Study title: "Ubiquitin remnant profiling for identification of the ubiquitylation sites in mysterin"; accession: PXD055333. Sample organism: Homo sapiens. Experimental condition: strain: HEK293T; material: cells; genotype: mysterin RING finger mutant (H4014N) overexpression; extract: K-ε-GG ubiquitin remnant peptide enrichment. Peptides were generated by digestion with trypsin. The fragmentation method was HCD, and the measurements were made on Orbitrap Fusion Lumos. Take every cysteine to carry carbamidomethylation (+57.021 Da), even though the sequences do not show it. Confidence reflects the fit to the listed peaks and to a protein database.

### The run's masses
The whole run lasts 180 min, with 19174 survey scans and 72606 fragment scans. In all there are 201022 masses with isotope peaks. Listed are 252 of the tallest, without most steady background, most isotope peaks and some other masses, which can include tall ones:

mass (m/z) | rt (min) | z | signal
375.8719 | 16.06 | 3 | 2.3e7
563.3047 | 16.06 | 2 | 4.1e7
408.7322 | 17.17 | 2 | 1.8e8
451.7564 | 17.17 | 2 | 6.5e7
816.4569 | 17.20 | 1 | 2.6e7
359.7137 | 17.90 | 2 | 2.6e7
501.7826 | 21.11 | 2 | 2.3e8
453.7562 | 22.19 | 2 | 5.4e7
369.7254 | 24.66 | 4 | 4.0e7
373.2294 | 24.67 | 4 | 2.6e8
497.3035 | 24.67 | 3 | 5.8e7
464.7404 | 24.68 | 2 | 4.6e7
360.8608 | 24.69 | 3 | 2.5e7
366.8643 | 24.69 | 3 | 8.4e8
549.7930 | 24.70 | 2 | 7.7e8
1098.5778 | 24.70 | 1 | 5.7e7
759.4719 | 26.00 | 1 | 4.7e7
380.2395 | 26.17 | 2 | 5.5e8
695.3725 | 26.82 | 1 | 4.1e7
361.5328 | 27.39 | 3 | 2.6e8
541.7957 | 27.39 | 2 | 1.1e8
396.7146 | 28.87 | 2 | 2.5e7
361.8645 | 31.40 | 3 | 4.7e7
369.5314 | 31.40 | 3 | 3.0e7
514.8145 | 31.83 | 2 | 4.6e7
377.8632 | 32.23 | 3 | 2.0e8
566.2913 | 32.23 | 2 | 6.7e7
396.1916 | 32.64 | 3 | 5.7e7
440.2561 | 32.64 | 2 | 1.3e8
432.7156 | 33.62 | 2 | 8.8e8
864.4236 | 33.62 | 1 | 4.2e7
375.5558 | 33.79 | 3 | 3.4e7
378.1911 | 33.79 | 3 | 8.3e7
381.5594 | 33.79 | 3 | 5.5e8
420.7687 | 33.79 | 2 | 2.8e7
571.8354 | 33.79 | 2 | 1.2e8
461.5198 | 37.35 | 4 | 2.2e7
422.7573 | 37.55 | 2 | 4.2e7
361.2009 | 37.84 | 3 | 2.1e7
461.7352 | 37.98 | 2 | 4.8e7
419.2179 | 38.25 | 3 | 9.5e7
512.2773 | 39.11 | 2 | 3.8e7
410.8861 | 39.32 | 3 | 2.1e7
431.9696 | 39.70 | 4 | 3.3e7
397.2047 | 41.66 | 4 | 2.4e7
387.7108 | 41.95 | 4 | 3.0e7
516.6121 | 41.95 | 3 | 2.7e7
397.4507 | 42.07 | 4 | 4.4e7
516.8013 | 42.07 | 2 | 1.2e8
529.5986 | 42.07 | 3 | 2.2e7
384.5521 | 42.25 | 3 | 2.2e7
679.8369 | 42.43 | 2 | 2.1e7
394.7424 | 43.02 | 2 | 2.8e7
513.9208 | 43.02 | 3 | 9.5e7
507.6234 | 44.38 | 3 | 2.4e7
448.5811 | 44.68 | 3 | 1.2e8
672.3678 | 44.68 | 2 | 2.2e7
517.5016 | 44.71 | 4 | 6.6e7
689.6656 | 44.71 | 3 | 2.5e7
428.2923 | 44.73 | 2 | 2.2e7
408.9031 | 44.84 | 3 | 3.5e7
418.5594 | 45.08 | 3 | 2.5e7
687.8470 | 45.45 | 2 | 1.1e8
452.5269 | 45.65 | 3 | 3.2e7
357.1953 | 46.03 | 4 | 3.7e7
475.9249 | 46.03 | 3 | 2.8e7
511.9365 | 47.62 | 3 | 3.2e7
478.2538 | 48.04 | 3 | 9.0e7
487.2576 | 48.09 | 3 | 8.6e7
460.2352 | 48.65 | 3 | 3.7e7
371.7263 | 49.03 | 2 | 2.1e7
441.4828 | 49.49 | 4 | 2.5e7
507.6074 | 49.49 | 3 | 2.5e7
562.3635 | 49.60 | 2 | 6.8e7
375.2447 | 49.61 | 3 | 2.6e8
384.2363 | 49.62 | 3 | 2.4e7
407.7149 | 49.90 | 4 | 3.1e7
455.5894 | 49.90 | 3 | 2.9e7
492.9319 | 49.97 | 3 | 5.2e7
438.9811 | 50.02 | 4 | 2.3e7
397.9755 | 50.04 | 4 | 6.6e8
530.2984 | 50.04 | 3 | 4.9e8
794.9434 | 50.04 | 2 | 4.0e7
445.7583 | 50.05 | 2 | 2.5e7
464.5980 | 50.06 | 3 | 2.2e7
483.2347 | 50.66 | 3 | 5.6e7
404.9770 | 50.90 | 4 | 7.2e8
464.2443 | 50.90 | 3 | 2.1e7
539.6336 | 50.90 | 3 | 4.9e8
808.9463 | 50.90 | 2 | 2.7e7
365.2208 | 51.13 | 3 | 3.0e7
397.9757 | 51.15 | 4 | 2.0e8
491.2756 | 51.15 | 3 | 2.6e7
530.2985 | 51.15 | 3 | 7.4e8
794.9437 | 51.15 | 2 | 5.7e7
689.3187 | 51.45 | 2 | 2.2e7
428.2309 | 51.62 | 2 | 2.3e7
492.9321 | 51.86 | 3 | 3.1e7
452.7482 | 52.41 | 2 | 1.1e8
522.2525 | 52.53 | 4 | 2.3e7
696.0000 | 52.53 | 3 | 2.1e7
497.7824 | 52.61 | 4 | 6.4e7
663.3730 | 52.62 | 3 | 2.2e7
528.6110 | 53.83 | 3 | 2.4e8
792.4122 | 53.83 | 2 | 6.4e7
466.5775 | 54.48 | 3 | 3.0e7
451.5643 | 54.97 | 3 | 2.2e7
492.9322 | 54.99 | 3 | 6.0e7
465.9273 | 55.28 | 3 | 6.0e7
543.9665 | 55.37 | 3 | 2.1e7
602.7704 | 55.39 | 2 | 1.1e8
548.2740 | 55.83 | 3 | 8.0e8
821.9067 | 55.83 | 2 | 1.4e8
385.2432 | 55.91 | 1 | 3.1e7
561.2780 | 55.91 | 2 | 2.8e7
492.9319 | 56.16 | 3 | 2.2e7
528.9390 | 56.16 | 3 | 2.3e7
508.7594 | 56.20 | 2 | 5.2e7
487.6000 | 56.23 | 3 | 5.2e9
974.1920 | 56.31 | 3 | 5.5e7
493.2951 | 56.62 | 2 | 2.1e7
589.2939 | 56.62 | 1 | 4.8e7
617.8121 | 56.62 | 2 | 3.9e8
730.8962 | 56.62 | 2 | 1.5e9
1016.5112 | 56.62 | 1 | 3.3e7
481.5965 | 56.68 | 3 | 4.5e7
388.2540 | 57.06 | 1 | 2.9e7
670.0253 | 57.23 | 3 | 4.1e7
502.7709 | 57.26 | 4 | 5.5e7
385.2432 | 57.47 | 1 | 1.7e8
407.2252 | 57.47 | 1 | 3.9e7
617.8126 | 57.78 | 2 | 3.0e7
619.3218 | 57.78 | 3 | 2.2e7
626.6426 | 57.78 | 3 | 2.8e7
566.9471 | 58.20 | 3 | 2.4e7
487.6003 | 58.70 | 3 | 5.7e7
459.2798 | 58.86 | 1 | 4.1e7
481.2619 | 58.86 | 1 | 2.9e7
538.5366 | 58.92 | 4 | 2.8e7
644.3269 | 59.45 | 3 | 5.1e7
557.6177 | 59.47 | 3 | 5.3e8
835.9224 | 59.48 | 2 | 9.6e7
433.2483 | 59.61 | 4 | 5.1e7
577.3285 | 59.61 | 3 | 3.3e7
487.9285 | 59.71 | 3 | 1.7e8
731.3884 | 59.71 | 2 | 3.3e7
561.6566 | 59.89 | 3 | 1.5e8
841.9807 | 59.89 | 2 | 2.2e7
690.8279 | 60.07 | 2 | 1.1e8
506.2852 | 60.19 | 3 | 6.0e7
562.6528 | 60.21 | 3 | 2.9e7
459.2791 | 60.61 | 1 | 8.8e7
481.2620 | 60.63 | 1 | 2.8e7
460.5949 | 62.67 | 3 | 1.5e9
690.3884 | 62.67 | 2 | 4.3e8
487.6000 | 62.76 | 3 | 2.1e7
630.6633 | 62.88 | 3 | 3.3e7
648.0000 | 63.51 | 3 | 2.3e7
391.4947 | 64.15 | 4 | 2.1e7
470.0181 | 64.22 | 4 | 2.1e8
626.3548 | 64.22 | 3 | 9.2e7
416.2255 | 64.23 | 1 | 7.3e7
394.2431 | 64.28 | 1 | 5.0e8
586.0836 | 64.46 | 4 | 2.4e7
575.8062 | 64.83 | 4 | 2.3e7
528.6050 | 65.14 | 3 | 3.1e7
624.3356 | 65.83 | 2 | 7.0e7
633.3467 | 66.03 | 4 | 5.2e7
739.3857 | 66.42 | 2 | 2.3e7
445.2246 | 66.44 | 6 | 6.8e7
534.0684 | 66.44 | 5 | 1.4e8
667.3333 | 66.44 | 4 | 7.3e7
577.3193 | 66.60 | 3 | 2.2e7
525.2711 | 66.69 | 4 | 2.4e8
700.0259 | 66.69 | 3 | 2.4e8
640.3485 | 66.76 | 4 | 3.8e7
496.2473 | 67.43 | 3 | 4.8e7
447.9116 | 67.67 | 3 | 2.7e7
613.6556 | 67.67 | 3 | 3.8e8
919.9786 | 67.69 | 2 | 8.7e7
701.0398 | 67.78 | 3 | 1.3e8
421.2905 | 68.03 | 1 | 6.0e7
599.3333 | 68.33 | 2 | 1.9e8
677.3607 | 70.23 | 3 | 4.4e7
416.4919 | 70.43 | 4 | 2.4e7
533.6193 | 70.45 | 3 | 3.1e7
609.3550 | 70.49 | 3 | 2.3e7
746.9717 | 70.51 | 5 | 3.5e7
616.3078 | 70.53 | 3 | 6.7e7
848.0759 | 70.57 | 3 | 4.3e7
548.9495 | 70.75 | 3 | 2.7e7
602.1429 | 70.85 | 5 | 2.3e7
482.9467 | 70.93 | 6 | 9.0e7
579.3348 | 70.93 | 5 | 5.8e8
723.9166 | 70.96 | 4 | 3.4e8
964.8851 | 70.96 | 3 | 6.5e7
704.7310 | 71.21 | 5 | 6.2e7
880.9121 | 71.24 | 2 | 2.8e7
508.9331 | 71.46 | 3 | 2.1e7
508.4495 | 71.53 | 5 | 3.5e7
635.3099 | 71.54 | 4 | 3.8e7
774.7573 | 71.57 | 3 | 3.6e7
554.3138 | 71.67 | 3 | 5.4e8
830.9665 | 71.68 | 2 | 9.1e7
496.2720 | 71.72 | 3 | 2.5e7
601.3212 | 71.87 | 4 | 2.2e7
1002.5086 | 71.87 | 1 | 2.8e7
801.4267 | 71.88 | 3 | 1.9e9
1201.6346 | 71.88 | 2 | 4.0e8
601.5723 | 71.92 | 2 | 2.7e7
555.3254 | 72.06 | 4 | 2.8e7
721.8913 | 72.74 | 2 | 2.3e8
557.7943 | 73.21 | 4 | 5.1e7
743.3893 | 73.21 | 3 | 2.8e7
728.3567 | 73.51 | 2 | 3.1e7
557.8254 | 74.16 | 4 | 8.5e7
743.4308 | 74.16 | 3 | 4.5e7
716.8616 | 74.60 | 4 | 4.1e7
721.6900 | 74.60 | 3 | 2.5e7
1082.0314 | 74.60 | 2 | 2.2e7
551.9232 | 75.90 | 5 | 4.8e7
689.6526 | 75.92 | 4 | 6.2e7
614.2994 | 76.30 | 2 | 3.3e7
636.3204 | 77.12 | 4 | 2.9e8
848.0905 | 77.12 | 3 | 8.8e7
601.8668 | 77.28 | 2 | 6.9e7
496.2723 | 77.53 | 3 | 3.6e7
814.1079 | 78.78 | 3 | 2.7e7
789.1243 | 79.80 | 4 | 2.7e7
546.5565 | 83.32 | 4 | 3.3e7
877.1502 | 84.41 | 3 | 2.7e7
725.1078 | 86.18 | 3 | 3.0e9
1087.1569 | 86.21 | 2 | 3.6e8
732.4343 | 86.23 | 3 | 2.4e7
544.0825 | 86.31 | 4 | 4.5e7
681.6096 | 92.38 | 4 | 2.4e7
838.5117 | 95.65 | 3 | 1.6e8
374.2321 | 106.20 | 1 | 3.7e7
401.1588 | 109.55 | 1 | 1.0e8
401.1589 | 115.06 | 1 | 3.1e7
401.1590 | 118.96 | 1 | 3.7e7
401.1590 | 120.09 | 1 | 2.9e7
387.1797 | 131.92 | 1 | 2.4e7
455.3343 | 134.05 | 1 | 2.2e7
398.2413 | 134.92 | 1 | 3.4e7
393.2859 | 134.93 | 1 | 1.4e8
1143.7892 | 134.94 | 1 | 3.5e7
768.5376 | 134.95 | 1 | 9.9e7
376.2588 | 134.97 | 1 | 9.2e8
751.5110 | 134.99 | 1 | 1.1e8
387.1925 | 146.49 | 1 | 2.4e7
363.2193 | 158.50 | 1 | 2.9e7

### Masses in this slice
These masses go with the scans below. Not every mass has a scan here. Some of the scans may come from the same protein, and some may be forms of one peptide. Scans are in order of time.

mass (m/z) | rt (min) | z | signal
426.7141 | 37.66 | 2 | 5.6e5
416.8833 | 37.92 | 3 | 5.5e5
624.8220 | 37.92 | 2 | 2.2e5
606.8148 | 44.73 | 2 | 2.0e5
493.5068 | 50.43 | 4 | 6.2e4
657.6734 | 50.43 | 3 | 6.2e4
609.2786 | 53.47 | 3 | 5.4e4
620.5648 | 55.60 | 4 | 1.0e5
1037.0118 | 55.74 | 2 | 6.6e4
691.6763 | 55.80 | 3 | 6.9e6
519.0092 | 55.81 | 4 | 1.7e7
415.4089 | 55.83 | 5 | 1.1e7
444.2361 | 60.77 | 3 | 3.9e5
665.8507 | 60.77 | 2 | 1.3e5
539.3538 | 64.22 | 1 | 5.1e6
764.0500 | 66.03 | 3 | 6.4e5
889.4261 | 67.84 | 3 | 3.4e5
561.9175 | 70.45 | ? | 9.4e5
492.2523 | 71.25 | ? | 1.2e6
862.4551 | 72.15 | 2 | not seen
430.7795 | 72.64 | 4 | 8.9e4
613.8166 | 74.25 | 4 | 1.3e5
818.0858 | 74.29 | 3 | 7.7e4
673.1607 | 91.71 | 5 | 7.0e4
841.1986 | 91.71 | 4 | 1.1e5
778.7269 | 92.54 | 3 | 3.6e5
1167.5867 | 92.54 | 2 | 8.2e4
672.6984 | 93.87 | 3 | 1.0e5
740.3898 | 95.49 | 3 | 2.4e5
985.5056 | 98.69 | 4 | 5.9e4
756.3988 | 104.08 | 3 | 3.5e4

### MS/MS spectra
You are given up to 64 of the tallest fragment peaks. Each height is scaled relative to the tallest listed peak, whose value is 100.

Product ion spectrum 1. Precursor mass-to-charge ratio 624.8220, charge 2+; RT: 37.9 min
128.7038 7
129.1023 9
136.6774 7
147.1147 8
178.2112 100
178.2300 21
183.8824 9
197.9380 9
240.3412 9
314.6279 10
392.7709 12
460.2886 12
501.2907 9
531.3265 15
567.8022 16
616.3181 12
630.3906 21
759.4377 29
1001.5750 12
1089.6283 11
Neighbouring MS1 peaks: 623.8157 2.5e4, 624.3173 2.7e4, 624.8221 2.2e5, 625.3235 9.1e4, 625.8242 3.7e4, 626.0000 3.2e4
Match: CSK(+114.04)EVATAIR (0.99)
Protein: Small ribosomal subunit protein uS5 (RPS2, P15880)
Peak identities:
y4 460.2886
y5 531.3265
y6 630.3906
y7 759.4377
y8 1001.5750
y8(2+) 501.2907

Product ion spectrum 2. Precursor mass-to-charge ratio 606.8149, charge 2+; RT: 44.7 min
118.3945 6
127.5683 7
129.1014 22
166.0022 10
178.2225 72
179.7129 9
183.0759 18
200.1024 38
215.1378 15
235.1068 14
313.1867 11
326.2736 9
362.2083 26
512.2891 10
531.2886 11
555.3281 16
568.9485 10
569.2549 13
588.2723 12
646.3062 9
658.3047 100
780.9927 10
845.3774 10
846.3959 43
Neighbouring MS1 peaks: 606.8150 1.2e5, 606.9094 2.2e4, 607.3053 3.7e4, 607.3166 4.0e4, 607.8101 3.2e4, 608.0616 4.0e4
Match: AQLK(+114.04)PPATSDA (0.90)
Protein: Integrin alpha-5 (ITGA5, P08648)
Peak identities:
y7 658.3047
b2 200.1024
b3 313.1867
b4 555.3281
b2-17 183.0759
int(PPATSD) 569.2549

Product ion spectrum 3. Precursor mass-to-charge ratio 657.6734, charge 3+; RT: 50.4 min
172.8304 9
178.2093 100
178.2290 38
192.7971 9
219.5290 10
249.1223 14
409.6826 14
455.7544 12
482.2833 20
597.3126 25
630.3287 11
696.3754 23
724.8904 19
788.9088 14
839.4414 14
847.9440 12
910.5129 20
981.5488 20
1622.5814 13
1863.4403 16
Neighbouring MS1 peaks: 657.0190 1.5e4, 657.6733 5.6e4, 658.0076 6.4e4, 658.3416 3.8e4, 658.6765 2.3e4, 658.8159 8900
Match: EFTQQNK(+114.04)ATLVDHGIR (0.90)
Protein: Acetyl-CoA carboxylase 1 (ACACA, Q13085)
Peak identities:
y4 482.2833
y5 597.3126
y6 696.3754
y8 910.5129
y8(2+) 455.7544
y9 981.5488
y14(2+) 847.9440
y12-17(2+) 724.8904
y13-17(2+) 788.9088
y14-17(2+) 839.4414
a2 249.1223

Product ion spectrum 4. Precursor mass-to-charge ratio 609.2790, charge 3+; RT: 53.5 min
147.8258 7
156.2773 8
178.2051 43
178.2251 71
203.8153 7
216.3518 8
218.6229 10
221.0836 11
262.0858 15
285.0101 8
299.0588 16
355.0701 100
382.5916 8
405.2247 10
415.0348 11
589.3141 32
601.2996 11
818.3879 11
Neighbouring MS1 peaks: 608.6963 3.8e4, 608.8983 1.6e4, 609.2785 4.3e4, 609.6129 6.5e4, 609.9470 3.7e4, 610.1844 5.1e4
Match: TCVFEK(+114.04)ENDPSVMR (0.90)
Protein: Acetyl-CoA carboxylase 1 (ACACA, Q13085)
Peak identities:
y3 405.2247
y5 589.3141
y7 818.3879
b2 262.0858

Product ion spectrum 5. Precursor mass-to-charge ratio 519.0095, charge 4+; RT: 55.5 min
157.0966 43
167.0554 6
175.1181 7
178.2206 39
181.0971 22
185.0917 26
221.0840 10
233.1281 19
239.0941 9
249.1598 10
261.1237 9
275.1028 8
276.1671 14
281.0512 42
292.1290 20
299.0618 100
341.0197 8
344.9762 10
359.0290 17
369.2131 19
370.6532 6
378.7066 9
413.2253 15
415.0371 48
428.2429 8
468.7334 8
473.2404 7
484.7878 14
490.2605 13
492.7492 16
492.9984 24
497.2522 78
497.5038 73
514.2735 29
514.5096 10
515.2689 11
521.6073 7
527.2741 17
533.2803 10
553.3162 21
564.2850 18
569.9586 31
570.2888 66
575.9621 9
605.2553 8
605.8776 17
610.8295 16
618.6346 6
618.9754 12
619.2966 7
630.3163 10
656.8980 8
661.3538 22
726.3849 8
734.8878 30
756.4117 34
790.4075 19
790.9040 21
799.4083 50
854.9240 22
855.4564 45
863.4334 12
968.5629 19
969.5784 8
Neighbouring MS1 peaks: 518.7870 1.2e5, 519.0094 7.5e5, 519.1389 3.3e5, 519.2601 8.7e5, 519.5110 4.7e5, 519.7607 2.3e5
Match: SPYQEFTDHLVK(+114.04)THTR (0.99)
Protein: Small ribosomal subunit protein uS5 (RPS2, P15880)
Peak identities:
y1 175.1181
y2 276.1671
y3 413.2253
y4 514.2735
y5 756.4117
y5(2+) 378.7066
y6(2+) 428.2429
y7 968.5629
y7(2+) 484.7878
y8(2+) 553.3162
y8(3+) 369.2131
y9(2+) 610.8295
y10(2+) 661.3538
y11(2+) 734.8878
y11(3+) 490.2605
y12(2+) 799.4083
y12(3+) 533.2803
y13(2+) 863.4334
y13(3+) 575.9621
y14(3+) 630.3163
b2 185.0917
b5 605.2553
y4-17 497.2522
y12-18(2+) 790.4075
y13-17(2+) 854.9240
a2 157.0966
p-18(4+) 514.5096
int(PY-28) 233.1281
int(PY) 261.1237
int(YQ) 292.1290
y12-18(2+)+i 790.9040

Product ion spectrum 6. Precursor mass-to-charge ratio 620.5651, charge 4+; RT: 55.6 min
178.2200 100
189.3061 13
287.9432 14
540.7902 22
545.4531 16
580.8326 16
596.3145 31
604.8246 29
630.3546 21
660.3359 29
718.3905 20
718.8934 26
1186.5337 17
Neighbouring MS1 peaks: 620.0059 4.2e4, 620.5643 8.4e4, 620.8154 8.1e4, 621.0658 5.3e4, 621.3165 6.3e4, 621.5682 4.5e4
Match: M(+15.99)QLDNPSK(+114.04)VQQAELHTGSLPR (0.60)
Protein: Acetyl-CoA carboxylase 1 (ACACA, Q13085), if the peptide is right
Peak identities:
y6 630.3546
y10(2+) 540.7902
y11(2+) 604.8246
y13(2+) 718.3905
y11-17(2+) 596.3145
y12-17(2+) 660.3359
y13(2+)+i 718.8934

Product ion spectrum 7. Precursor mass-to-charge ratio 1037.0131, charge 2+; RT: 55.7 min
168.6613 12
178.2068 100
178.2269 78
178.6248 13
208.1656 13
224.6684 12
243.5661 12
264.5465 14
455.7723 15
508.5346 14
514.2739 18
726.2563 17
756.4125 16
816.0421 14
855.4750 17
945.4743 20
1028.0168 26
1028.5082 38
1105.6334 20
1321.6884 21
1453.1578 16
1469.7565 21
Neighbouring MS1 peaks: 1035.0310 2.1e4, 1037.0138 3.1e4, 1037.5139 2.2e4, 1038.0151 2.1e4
Match: SPYQEFTDHLVK(+114.04)THTR (0.90)
Protein: Small ribosomal subunit protein uS5 (RPS2, P15880)
Peak identities:
y4 514.2739
y5 756.4125
y6 855.4750
y8 1105.6334
y10 1321.6884
p-18(2+) 1028.0168
p-17(2+) 1028.5082

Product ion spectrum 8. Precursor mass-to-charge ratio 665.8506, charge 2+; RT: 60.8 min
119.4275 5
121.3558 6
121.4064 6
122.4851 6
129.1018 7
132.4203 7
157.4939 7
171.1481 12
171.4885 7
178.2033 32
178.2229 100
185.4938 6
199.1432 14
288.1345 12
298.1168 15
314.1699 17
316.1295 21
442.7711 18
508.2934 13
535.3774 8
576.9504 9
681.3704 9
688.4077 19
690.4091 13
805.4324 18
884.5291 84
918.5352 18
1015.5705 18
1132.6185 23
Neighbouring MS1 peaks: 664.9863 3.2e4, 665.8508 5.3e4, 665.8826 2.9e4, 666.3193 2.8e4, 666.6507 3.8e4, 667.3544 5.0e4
Match: EWMPVTK(+114.04)LGR (0.90)
Protein: Small ribosomal subunit protein uS5 (RPS2, P15880)
Peak identities:
y5 688.4077
y7 884.5291
y7(2+) 442.7711
y8 1015.5705
y8(2+) 508.2934
b2 316.1295
b2-18 298.1168
a2 288.1345

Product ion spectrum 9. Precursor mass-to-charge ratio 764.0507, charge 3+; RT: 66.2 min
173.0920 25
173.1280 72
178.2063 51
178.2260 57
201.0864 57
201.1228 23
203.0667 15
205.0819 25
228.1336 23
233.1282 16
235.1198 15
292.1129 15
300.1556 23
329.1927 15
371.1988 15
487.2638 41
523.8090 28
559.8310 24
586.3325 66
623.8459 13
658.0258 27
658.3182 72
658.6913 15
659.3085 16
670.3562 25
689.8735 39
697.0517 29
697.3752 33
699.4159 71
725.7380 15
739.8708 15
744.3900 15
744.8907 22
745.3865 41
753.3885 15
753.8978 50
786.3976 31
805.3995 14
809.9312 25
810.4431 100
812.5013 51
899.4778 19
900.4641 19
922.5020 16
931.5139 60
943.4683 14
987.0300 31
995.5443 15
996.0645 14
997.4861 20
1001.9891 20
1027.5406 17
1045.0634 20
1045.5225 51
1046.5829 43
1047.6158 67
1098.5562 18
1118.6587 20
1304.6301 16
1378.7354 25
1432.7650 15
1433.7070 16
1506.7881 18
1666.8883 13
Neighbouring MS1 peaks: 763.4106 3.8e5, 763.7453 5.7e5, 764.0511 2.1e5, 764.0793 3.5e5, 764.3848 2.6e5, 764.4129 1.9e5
Match: SLPYGTAMEK(+114.04)AQLKPPATSDA (0.90)
Protein: Integrin alpha-5 (ITGA5, P08648)
Peak identities:
y2 205.0819
y3 292.1129
y8 786.3976
y9 899.4778
y10 1027.5406
y19(2+) 1045.5225
b2 201.1228
a2 173.1280

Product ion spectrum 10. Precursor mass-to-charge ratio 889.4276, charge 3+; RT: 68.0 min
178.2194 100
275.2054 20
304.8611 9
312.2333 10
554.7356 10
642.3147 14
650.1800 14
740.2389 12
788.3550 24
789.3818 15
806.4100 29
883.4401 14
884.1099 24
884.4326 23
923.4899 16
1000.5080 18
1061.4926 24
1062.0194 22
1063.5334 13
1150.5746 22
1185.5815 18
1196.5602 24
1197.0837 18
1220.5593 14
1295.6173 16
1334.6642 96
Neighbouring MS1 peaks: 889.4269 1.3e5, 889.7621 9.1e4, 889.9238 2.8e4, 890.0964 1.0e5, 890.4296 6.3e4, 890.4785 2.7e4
Match: ITSENPDEGFK(+114.04)PSSGTVQELNFR (0.90)
Protein: Acetyl-CoA carboxylase 1 (ACACA, Q13085) (or a close relative)
Peak identities:
y6 806.4100
y9 1063.5334
y10 1150.5746
y12 1334.6642
y18(2+) 1061.4926
b6 642.3147
y6-17 789.3818
y11-17 1220.5593
p-18(3+) 883.4401
int(PDEGFK(+114.04)) 788.3550

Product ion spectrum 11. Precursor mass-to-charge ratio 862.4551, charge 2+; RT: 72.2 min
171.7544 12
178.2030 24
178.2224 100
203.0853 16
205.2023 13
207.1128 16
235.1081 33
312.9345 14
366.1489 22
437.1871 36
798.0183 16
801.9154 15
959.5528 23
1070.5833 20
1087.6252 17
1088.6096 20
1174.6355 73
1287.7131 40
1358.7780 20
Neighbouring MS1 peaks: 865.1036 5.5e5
Match: SFMALSQDIQK(+114.04)TIK (0.80); SFMALSQDIQKTIK(+114.04) (0.10)
Same sequence; the site is what is uncertain.
Protein: Caprin-1 (CAPRIN1, Q14444)
Peak identities (top candidate):
y7 959.5528
y8 1087.6252
y9 1174.6355
y10 1287.7131
y11 1358.7780
b2 235.1081
b3 366.1489
b4 437.1871
y8-17 1070.5833
a2 207.1128
int(MA) 203.0853

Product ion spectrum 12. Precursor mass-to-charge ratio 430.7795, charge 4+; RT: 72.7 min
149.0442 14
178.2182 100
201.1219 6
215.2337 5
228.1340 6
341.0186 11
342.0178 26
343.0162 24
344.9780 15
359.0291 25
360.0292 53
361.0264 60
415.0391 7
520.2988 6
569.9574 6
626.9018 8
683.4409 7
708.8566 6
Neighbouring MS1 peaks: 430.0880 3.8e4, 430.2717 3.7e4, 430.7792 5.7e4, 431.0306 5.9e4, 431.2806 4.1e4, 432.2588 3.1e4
Match: GAIILAK(+114.04)LSIVPVRR (0.60)
Protein: Small ribosomal subunit protein uS5 (RPS2, P15880), if the peptide is right
Peak identities:
y10(2+) 626.9018
y11(2+) 683.4409

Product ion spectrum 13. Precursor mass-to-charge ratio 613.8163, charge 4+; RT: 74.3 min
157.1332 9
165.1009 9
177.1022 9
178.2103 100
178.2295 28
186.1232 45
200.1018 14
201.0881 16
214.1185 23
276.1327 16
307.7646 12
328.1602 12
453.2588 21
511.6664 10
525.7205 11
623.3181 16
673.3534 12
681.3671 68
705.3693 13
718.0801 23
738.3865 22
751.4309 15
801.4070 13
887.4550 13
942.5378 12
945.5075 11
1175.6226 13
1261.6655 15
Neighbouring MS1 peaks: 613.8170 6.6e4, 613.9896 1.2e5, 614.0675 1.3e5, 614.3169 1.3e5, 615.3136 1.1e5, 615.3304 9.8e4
Match: RPGAALDPGCVLAK(+114.04)MQLDNPSK (0.60)
Protein: Acetyl-CoA carboxylase 1 (ACACA, Q13085), if the peptide is right
Peak identities:
y6 673.3534
y7 801.4070
y10(2+) 623.3181
b5 453.2588
b7 681.3671
y4-18(2+) 214.1185
int(GAA) 200.1018

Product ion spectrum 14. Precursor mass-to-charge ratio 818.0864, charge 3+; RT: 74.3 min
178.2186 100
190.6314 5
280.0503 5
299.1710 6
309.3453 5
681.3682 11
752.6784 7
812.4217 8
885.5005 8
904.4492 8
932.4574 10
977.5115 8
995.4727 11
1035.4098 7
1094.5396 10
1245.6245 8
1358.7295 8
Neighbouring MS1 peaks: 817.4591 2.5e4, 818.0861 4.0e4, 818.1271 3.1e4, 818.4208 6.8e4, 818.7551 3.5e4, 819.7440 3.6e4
Match: RPGAALDPGCVLAK(+114.04)MQLDNPSK (0.60)
Protein: Acetyl-CoA carboxylase 1 (ACACA, Q13085), if the peptide is right
Peak identities:
y8 932.4574
y10 1245.6245
b7 681.3682
b10 995.4727
b11 1094.5396

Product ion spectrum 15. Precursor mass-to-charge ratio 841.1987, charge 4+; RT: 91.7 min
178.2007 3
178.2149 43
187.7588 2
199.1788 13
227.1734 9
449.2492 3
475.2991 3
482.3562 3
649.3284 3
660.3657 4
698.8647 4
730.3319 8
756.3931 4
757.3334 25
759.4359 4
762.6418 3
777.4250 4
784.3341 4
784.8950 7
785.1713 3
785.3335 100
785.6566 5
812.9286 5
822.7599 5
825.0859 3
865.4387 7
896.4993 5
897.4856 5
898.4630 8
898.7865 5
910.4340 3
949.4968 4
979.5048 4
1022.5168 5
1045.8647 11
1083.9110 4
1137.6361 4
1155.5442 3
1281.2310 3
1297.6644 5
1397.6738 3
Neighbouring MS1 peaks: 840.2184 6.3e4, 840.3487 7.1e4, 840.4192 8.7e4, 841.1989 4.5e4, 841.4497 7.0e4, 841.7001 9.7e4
Match: LIAEK(+114.04)VQAERPDTMLGVVCGALHVADVSLR (0.90)
Protein: Acetyl-CoA carboxylase 1 (ACACA, Q13085)
Peak identities:
y6 660.3657
y7 759.4359
y8 896.4993
y11 1137.6361
y12 1297.6644
y12(2+) 649.3284
y13(2+) 698.8647
y18(2+) 949.4968
y24(3+) 865.4387
y25(3+) 898.4630
y28(3+) 1045.8647
b2 227.1734
b22(3+) 822.7599
a2 199.1788

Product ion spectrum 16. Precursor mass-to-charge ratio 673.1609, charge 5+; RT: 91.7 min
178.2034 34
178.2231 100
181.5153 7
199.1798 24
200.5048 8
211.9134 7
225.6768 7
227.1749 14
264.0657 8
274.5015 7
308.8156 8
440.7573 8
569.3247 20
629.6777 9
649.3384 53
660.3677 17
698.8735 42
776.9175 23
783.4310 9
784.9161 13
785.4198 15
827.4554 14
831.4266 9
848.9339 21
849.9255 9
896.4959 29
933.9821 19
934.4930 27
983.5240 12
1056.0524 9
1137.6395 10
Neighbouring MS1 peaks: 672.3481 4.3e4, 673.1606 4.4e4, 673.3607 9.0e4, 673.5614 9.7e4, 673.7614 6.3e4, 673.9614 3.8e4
Same neutral mass as scan 15, in a different charge state and at about the same time. Shared peaks include that scan's b2, y6, y8, y11, y12(2+) and y13(2+).
Match: LIAEK(+114.04)VQAERPDTMLGVVCGALHVADVSLR (0.90)
Protein: Acetyl-CoA carboxylase 1 (ACACA, Q13085)
Peak identities:
y6 660.3677
y8 896.4959
y11 1137.6395
y11(2+) 569.3247
y12(2+) 649.3384
y13(2+) 698.8735
y15(2+) 776.9175
b2 227.1749
b14(2+) 848.9339
b16(2+) 933.9821
b17(2+) 983.5240
a2 199.1798

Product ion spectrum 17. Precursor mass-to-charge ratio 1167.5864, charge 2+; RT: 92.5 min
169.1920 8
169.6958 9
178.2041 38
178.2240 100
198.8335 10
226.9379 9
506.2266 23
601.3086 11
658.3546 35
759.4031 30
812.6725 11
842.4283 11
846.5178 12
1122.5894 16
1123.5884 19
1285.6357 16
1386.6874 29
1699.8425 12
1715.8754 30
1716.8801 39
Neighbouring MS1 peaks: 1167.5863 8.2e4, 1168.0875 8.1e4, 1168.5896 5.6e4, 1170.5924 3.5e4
Match: ATFDAISK(+114.04)TYSYLTPDLWK (0.90)
Protein: Small ribosomal subunit protein uS5 (RPS2, P15880)
Peak identities:
y5 658.3546
y6 759.4031
y9 1122.5894
y10 1285.6357
y11 1386.6874
y13 1715.8754
b5 506.2266
b6-18 601.3086
y9+i 1123.5884
y13+i 1716.8801

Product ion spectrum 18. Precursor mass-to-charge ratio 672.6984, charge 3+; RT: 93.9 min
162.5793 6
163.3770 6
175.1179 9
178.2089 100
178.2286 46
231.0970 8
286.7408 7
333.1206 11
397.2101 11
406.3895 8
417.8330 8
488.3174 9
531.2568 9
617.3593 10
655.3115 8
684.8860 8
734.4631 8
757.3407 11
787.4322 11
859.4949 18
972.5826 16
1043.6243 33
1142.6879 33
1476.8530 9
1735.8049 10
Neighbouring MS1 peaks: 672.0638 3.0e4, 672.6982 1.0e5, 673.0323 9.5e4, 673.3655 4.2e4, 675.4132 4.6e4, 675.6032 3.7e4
Match: EEAISNMVVALK(+114.04)ELSIR (0.99)
Protein: Acetyl-CoA carboxylase 1 (ACACA, Q13085) (or a close relative)
Peak identities:
y1 175.1179
y4 488.3174
y5 617.3593
y6 859.4949
y7 972.5826
y8 1043.6243
y9 1142.6879
y13(2+) 787.4322
a2 231.0970
int(SNM) 333.1206

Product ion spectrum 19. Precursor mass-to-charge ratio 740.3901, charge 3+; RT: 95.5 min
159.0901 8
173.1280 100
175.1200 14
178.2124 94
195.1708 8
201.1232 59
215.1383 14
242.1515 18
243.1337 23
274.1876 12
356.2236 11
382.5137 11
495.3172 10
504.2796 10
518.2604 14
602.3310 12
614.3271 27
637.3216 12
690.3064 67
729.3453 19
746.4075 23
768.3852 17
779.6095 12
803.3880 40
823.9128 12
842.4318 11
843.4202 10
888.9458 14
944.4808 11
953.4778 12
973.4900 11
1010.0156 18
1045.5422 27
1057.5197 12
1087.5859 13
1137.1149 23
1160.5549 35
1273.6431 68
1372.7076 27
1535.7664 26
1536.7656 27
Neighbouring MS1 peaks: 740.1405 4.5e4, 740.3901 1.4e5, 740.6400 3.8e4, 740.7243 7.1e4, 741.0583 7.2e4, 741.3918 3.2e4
Match: TVLELQYVLDK(+114.04)LGDDEVR (0.99)
Protein: Caprin-1 (CAPRIN1, Q14444)
Peak identities:
y1 175.1200
y2 274.1876
y4 518.2604
y6 690.3064
y7 803.3880
y8 1045.5422
y9 1160.5549
y10 1273.6431
y10(2+) 637.3216
y11 1372.7076
y12 1535.7664
y12(2+) 768.3852
y14(2+) 888.9458
y15(2+) 953.4778
y16(2+) 1010.0156
b2 201.1232
b16(2+) 973.4900
y13-17(2+) 823.9128
y15-18(2+) 944.4808
a2 173.1280
int(LE-28) 215.1383
int(LQ) 242.1515
int(LE) 243.1337
int(LQYV) 504.2796
y12+i 1536.7656

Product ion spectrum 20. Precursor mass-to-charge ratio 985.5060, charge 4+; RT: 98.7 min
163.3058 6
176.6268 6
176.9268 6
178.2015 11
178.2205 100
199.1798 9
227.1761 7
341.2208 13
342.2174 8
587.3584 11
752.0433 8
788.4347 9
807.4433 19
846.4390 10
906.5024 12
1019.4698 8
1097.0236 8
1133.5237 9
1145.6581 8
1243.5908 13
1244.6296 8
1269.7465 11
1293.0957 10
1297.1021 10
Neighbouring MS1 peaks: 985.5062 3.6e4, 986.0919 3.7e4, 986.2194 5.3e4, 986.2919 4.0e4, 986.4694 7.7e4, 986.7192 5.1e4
Match: ILNVPQELYEK(+114.04)GYVKDVDDGLQAAEEVGYPVMIK isolated at M+2 (0.30); ILNVPQELYEKGYVK(+114.04)DVDDGLQAAEEVGYPVMIK isolated at M+2 (0.30)
Same sequence; the site is what is uncertain.
Protein: Acetyl-CoA carboxylase 1 (ACACA, Q13085), if the peptide is right
Peak identities (top candidate):
y5 587.3584
y7 807.4433
y8 906.5024
b2 227.1761
b3 341.2208
a2 199.1798

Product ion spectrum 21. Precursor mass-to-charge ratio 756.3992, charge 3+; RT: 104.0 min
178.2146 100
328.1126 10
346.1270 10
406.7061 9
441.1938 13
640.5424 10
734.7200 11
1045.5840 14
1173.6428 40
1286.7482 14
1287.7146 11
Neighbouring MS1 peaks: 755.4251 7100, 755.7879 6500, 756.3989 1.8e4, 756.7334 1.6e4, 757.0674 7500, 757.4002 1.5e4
Match: ESEIIDFFLGASLK(+114.04)DEVLK (0.55)
Protein: Small ribosomal subunit protein uS5 (RPS2, P15880), if the peptide is right
Peak identities:
y8 1045.5840
y10 1173.6428
y11 1286.7482
b3 346.1270
b3-18 328.1126
b4-18 441.1938

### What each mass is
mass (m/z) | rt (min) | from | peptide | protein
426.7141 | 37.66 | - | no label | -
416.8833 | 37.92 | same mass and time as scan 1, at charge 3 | CSK(+114.04)EVATAIR | RPS2
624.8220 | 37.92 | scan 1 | CSK(+114.04)EVATAIR | RPS2
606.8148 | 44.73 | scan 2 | AQLK(+114.04)PPATSDA | ITGA5
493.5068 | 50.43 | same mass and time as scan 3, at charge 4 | EFTQQNK(+114.04)ATLVDHGIR | ACACA
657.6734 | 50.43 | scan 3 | EFTQQNK(+114.04)ATLVDHGIR | ACACA
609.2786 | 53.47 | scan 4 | TCVFEK(+114.04)ENDPSVMR | ACACA
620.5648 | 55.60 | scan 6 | M(+15.99)QLDNPSK(+114.04)VQQAELHTGSLPR (uncertain) | ACACA, if the peptide is right
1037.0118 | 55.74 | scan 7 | SPYQEFTDHLVK(+114.04)THTR | RPS2
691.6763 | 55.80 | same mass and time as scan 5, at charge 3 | SPYQEFTDHLVK(+114.04)THTR | RPS2
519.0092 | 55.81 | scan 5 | SPYQEFTDHLVK(+114.04)THTR | RPS2
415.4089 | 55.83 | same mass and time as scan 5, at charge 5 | SPYQEFTDHLVK(+114.04)THTR | RPS2
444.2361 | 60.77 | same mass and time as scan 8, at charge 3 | EWMPVTK(+114.04)LGR | RPS2
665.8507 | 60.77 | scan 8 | EWMPVTK(+114.04)LGR | RPS2
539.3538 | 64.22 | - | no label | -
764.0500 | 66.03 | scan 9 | SLPYGTAMEK(+114.04)AQLKPPATSDA | ITGA5
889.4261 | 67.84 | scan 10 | ITSENPDEGFK(+114.04)PSSGTVQELNFR | ACACA (or a close relative)
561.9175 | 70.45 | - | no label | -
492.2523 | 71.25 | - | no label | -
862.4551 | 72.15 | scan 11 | SFMALSQDIQK(+114.04)TIK (site uncertain) | CAPRIN1
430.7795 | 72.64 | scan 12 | GAIILAK(+114.04)LSIVPVRR (uncertain) | RPS2, if the peptide is right
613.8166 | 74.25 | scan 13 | RPGAALDPGCVLAK(+114.04)MQLDNPSK (uncertain) | ACACA, if the peptide is right
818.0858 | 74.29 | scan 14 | RPGAALDPGCVLAK(+114.04)MQLDNPSK (uncertain) | ACACA, if the peptide is right
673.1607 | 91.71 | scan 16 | LIAEK(+114.04)VQAERPDTMLGVVCGALHVADVSLR | ACACA
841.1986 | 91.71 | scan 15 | LIAEK(+114.04)VQAERPDTMLGVVCGALHVADVSLR | ACACA
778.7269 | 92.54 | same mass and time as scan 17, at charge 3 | ATFDAISK(+114.04)TYSYLTPDLWK | RPS2
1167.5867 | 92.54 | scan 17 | ATFDAISK(+114.04)TYSYLTPDLWK | RPS2
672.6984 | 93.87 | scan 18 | EEAISNMVVALK(+114.04)ELSIR | ACACA (or a close relative)
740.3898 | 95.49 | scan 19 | TVLELQYVLDK(+114.04)LGDDEVR | CAPRIN1
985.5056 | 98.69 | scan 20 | ILNVPQELYEK(+114.04)GYVKDVDDGLQAAEEVGYPVMIK isolated at M+2 (only a guess) | ACACA, if the peptide is right
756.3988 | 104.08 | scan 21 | ESEIIDFFLGASLK(+114.04)DEVLK (uncertain) | RPS2, if the peptide is right

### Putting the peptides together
- Scans 1, 5, 7, 8 and 17: 4 peptides of Small ribosomal subunit protein uS5 (RPS2, P15880). These scans cover residues 59-68, 143-152, 239-257 and 264-279 of its 293 residues. Scans 12 and 21 may belong here too.
- Scans 2 and 9: 2 peptides of Integrin alpha-5 (ITGA5, P08648). These scans cover residues 1029-1049 of its 1049 residues.
- Scans 3, 4, 10, 15, 16 and 18: 5 peptides of Acetyl-CoA carboxylase 1 (ACACA, Q13085). These scans cover residues 510-532, 568-584, 616-645, 742-755 and 1310-1325 of its 2346 residues. 2 of the peptides could also come from a close relative. Scans 6, 13, 14 and 20 may belong here too.
- Scans 11 and 19: 2 peptides of Caprin-1 (CAPRIN1, Q14444). These scans cover residues 115-128 and 148-165 of its 709 residues.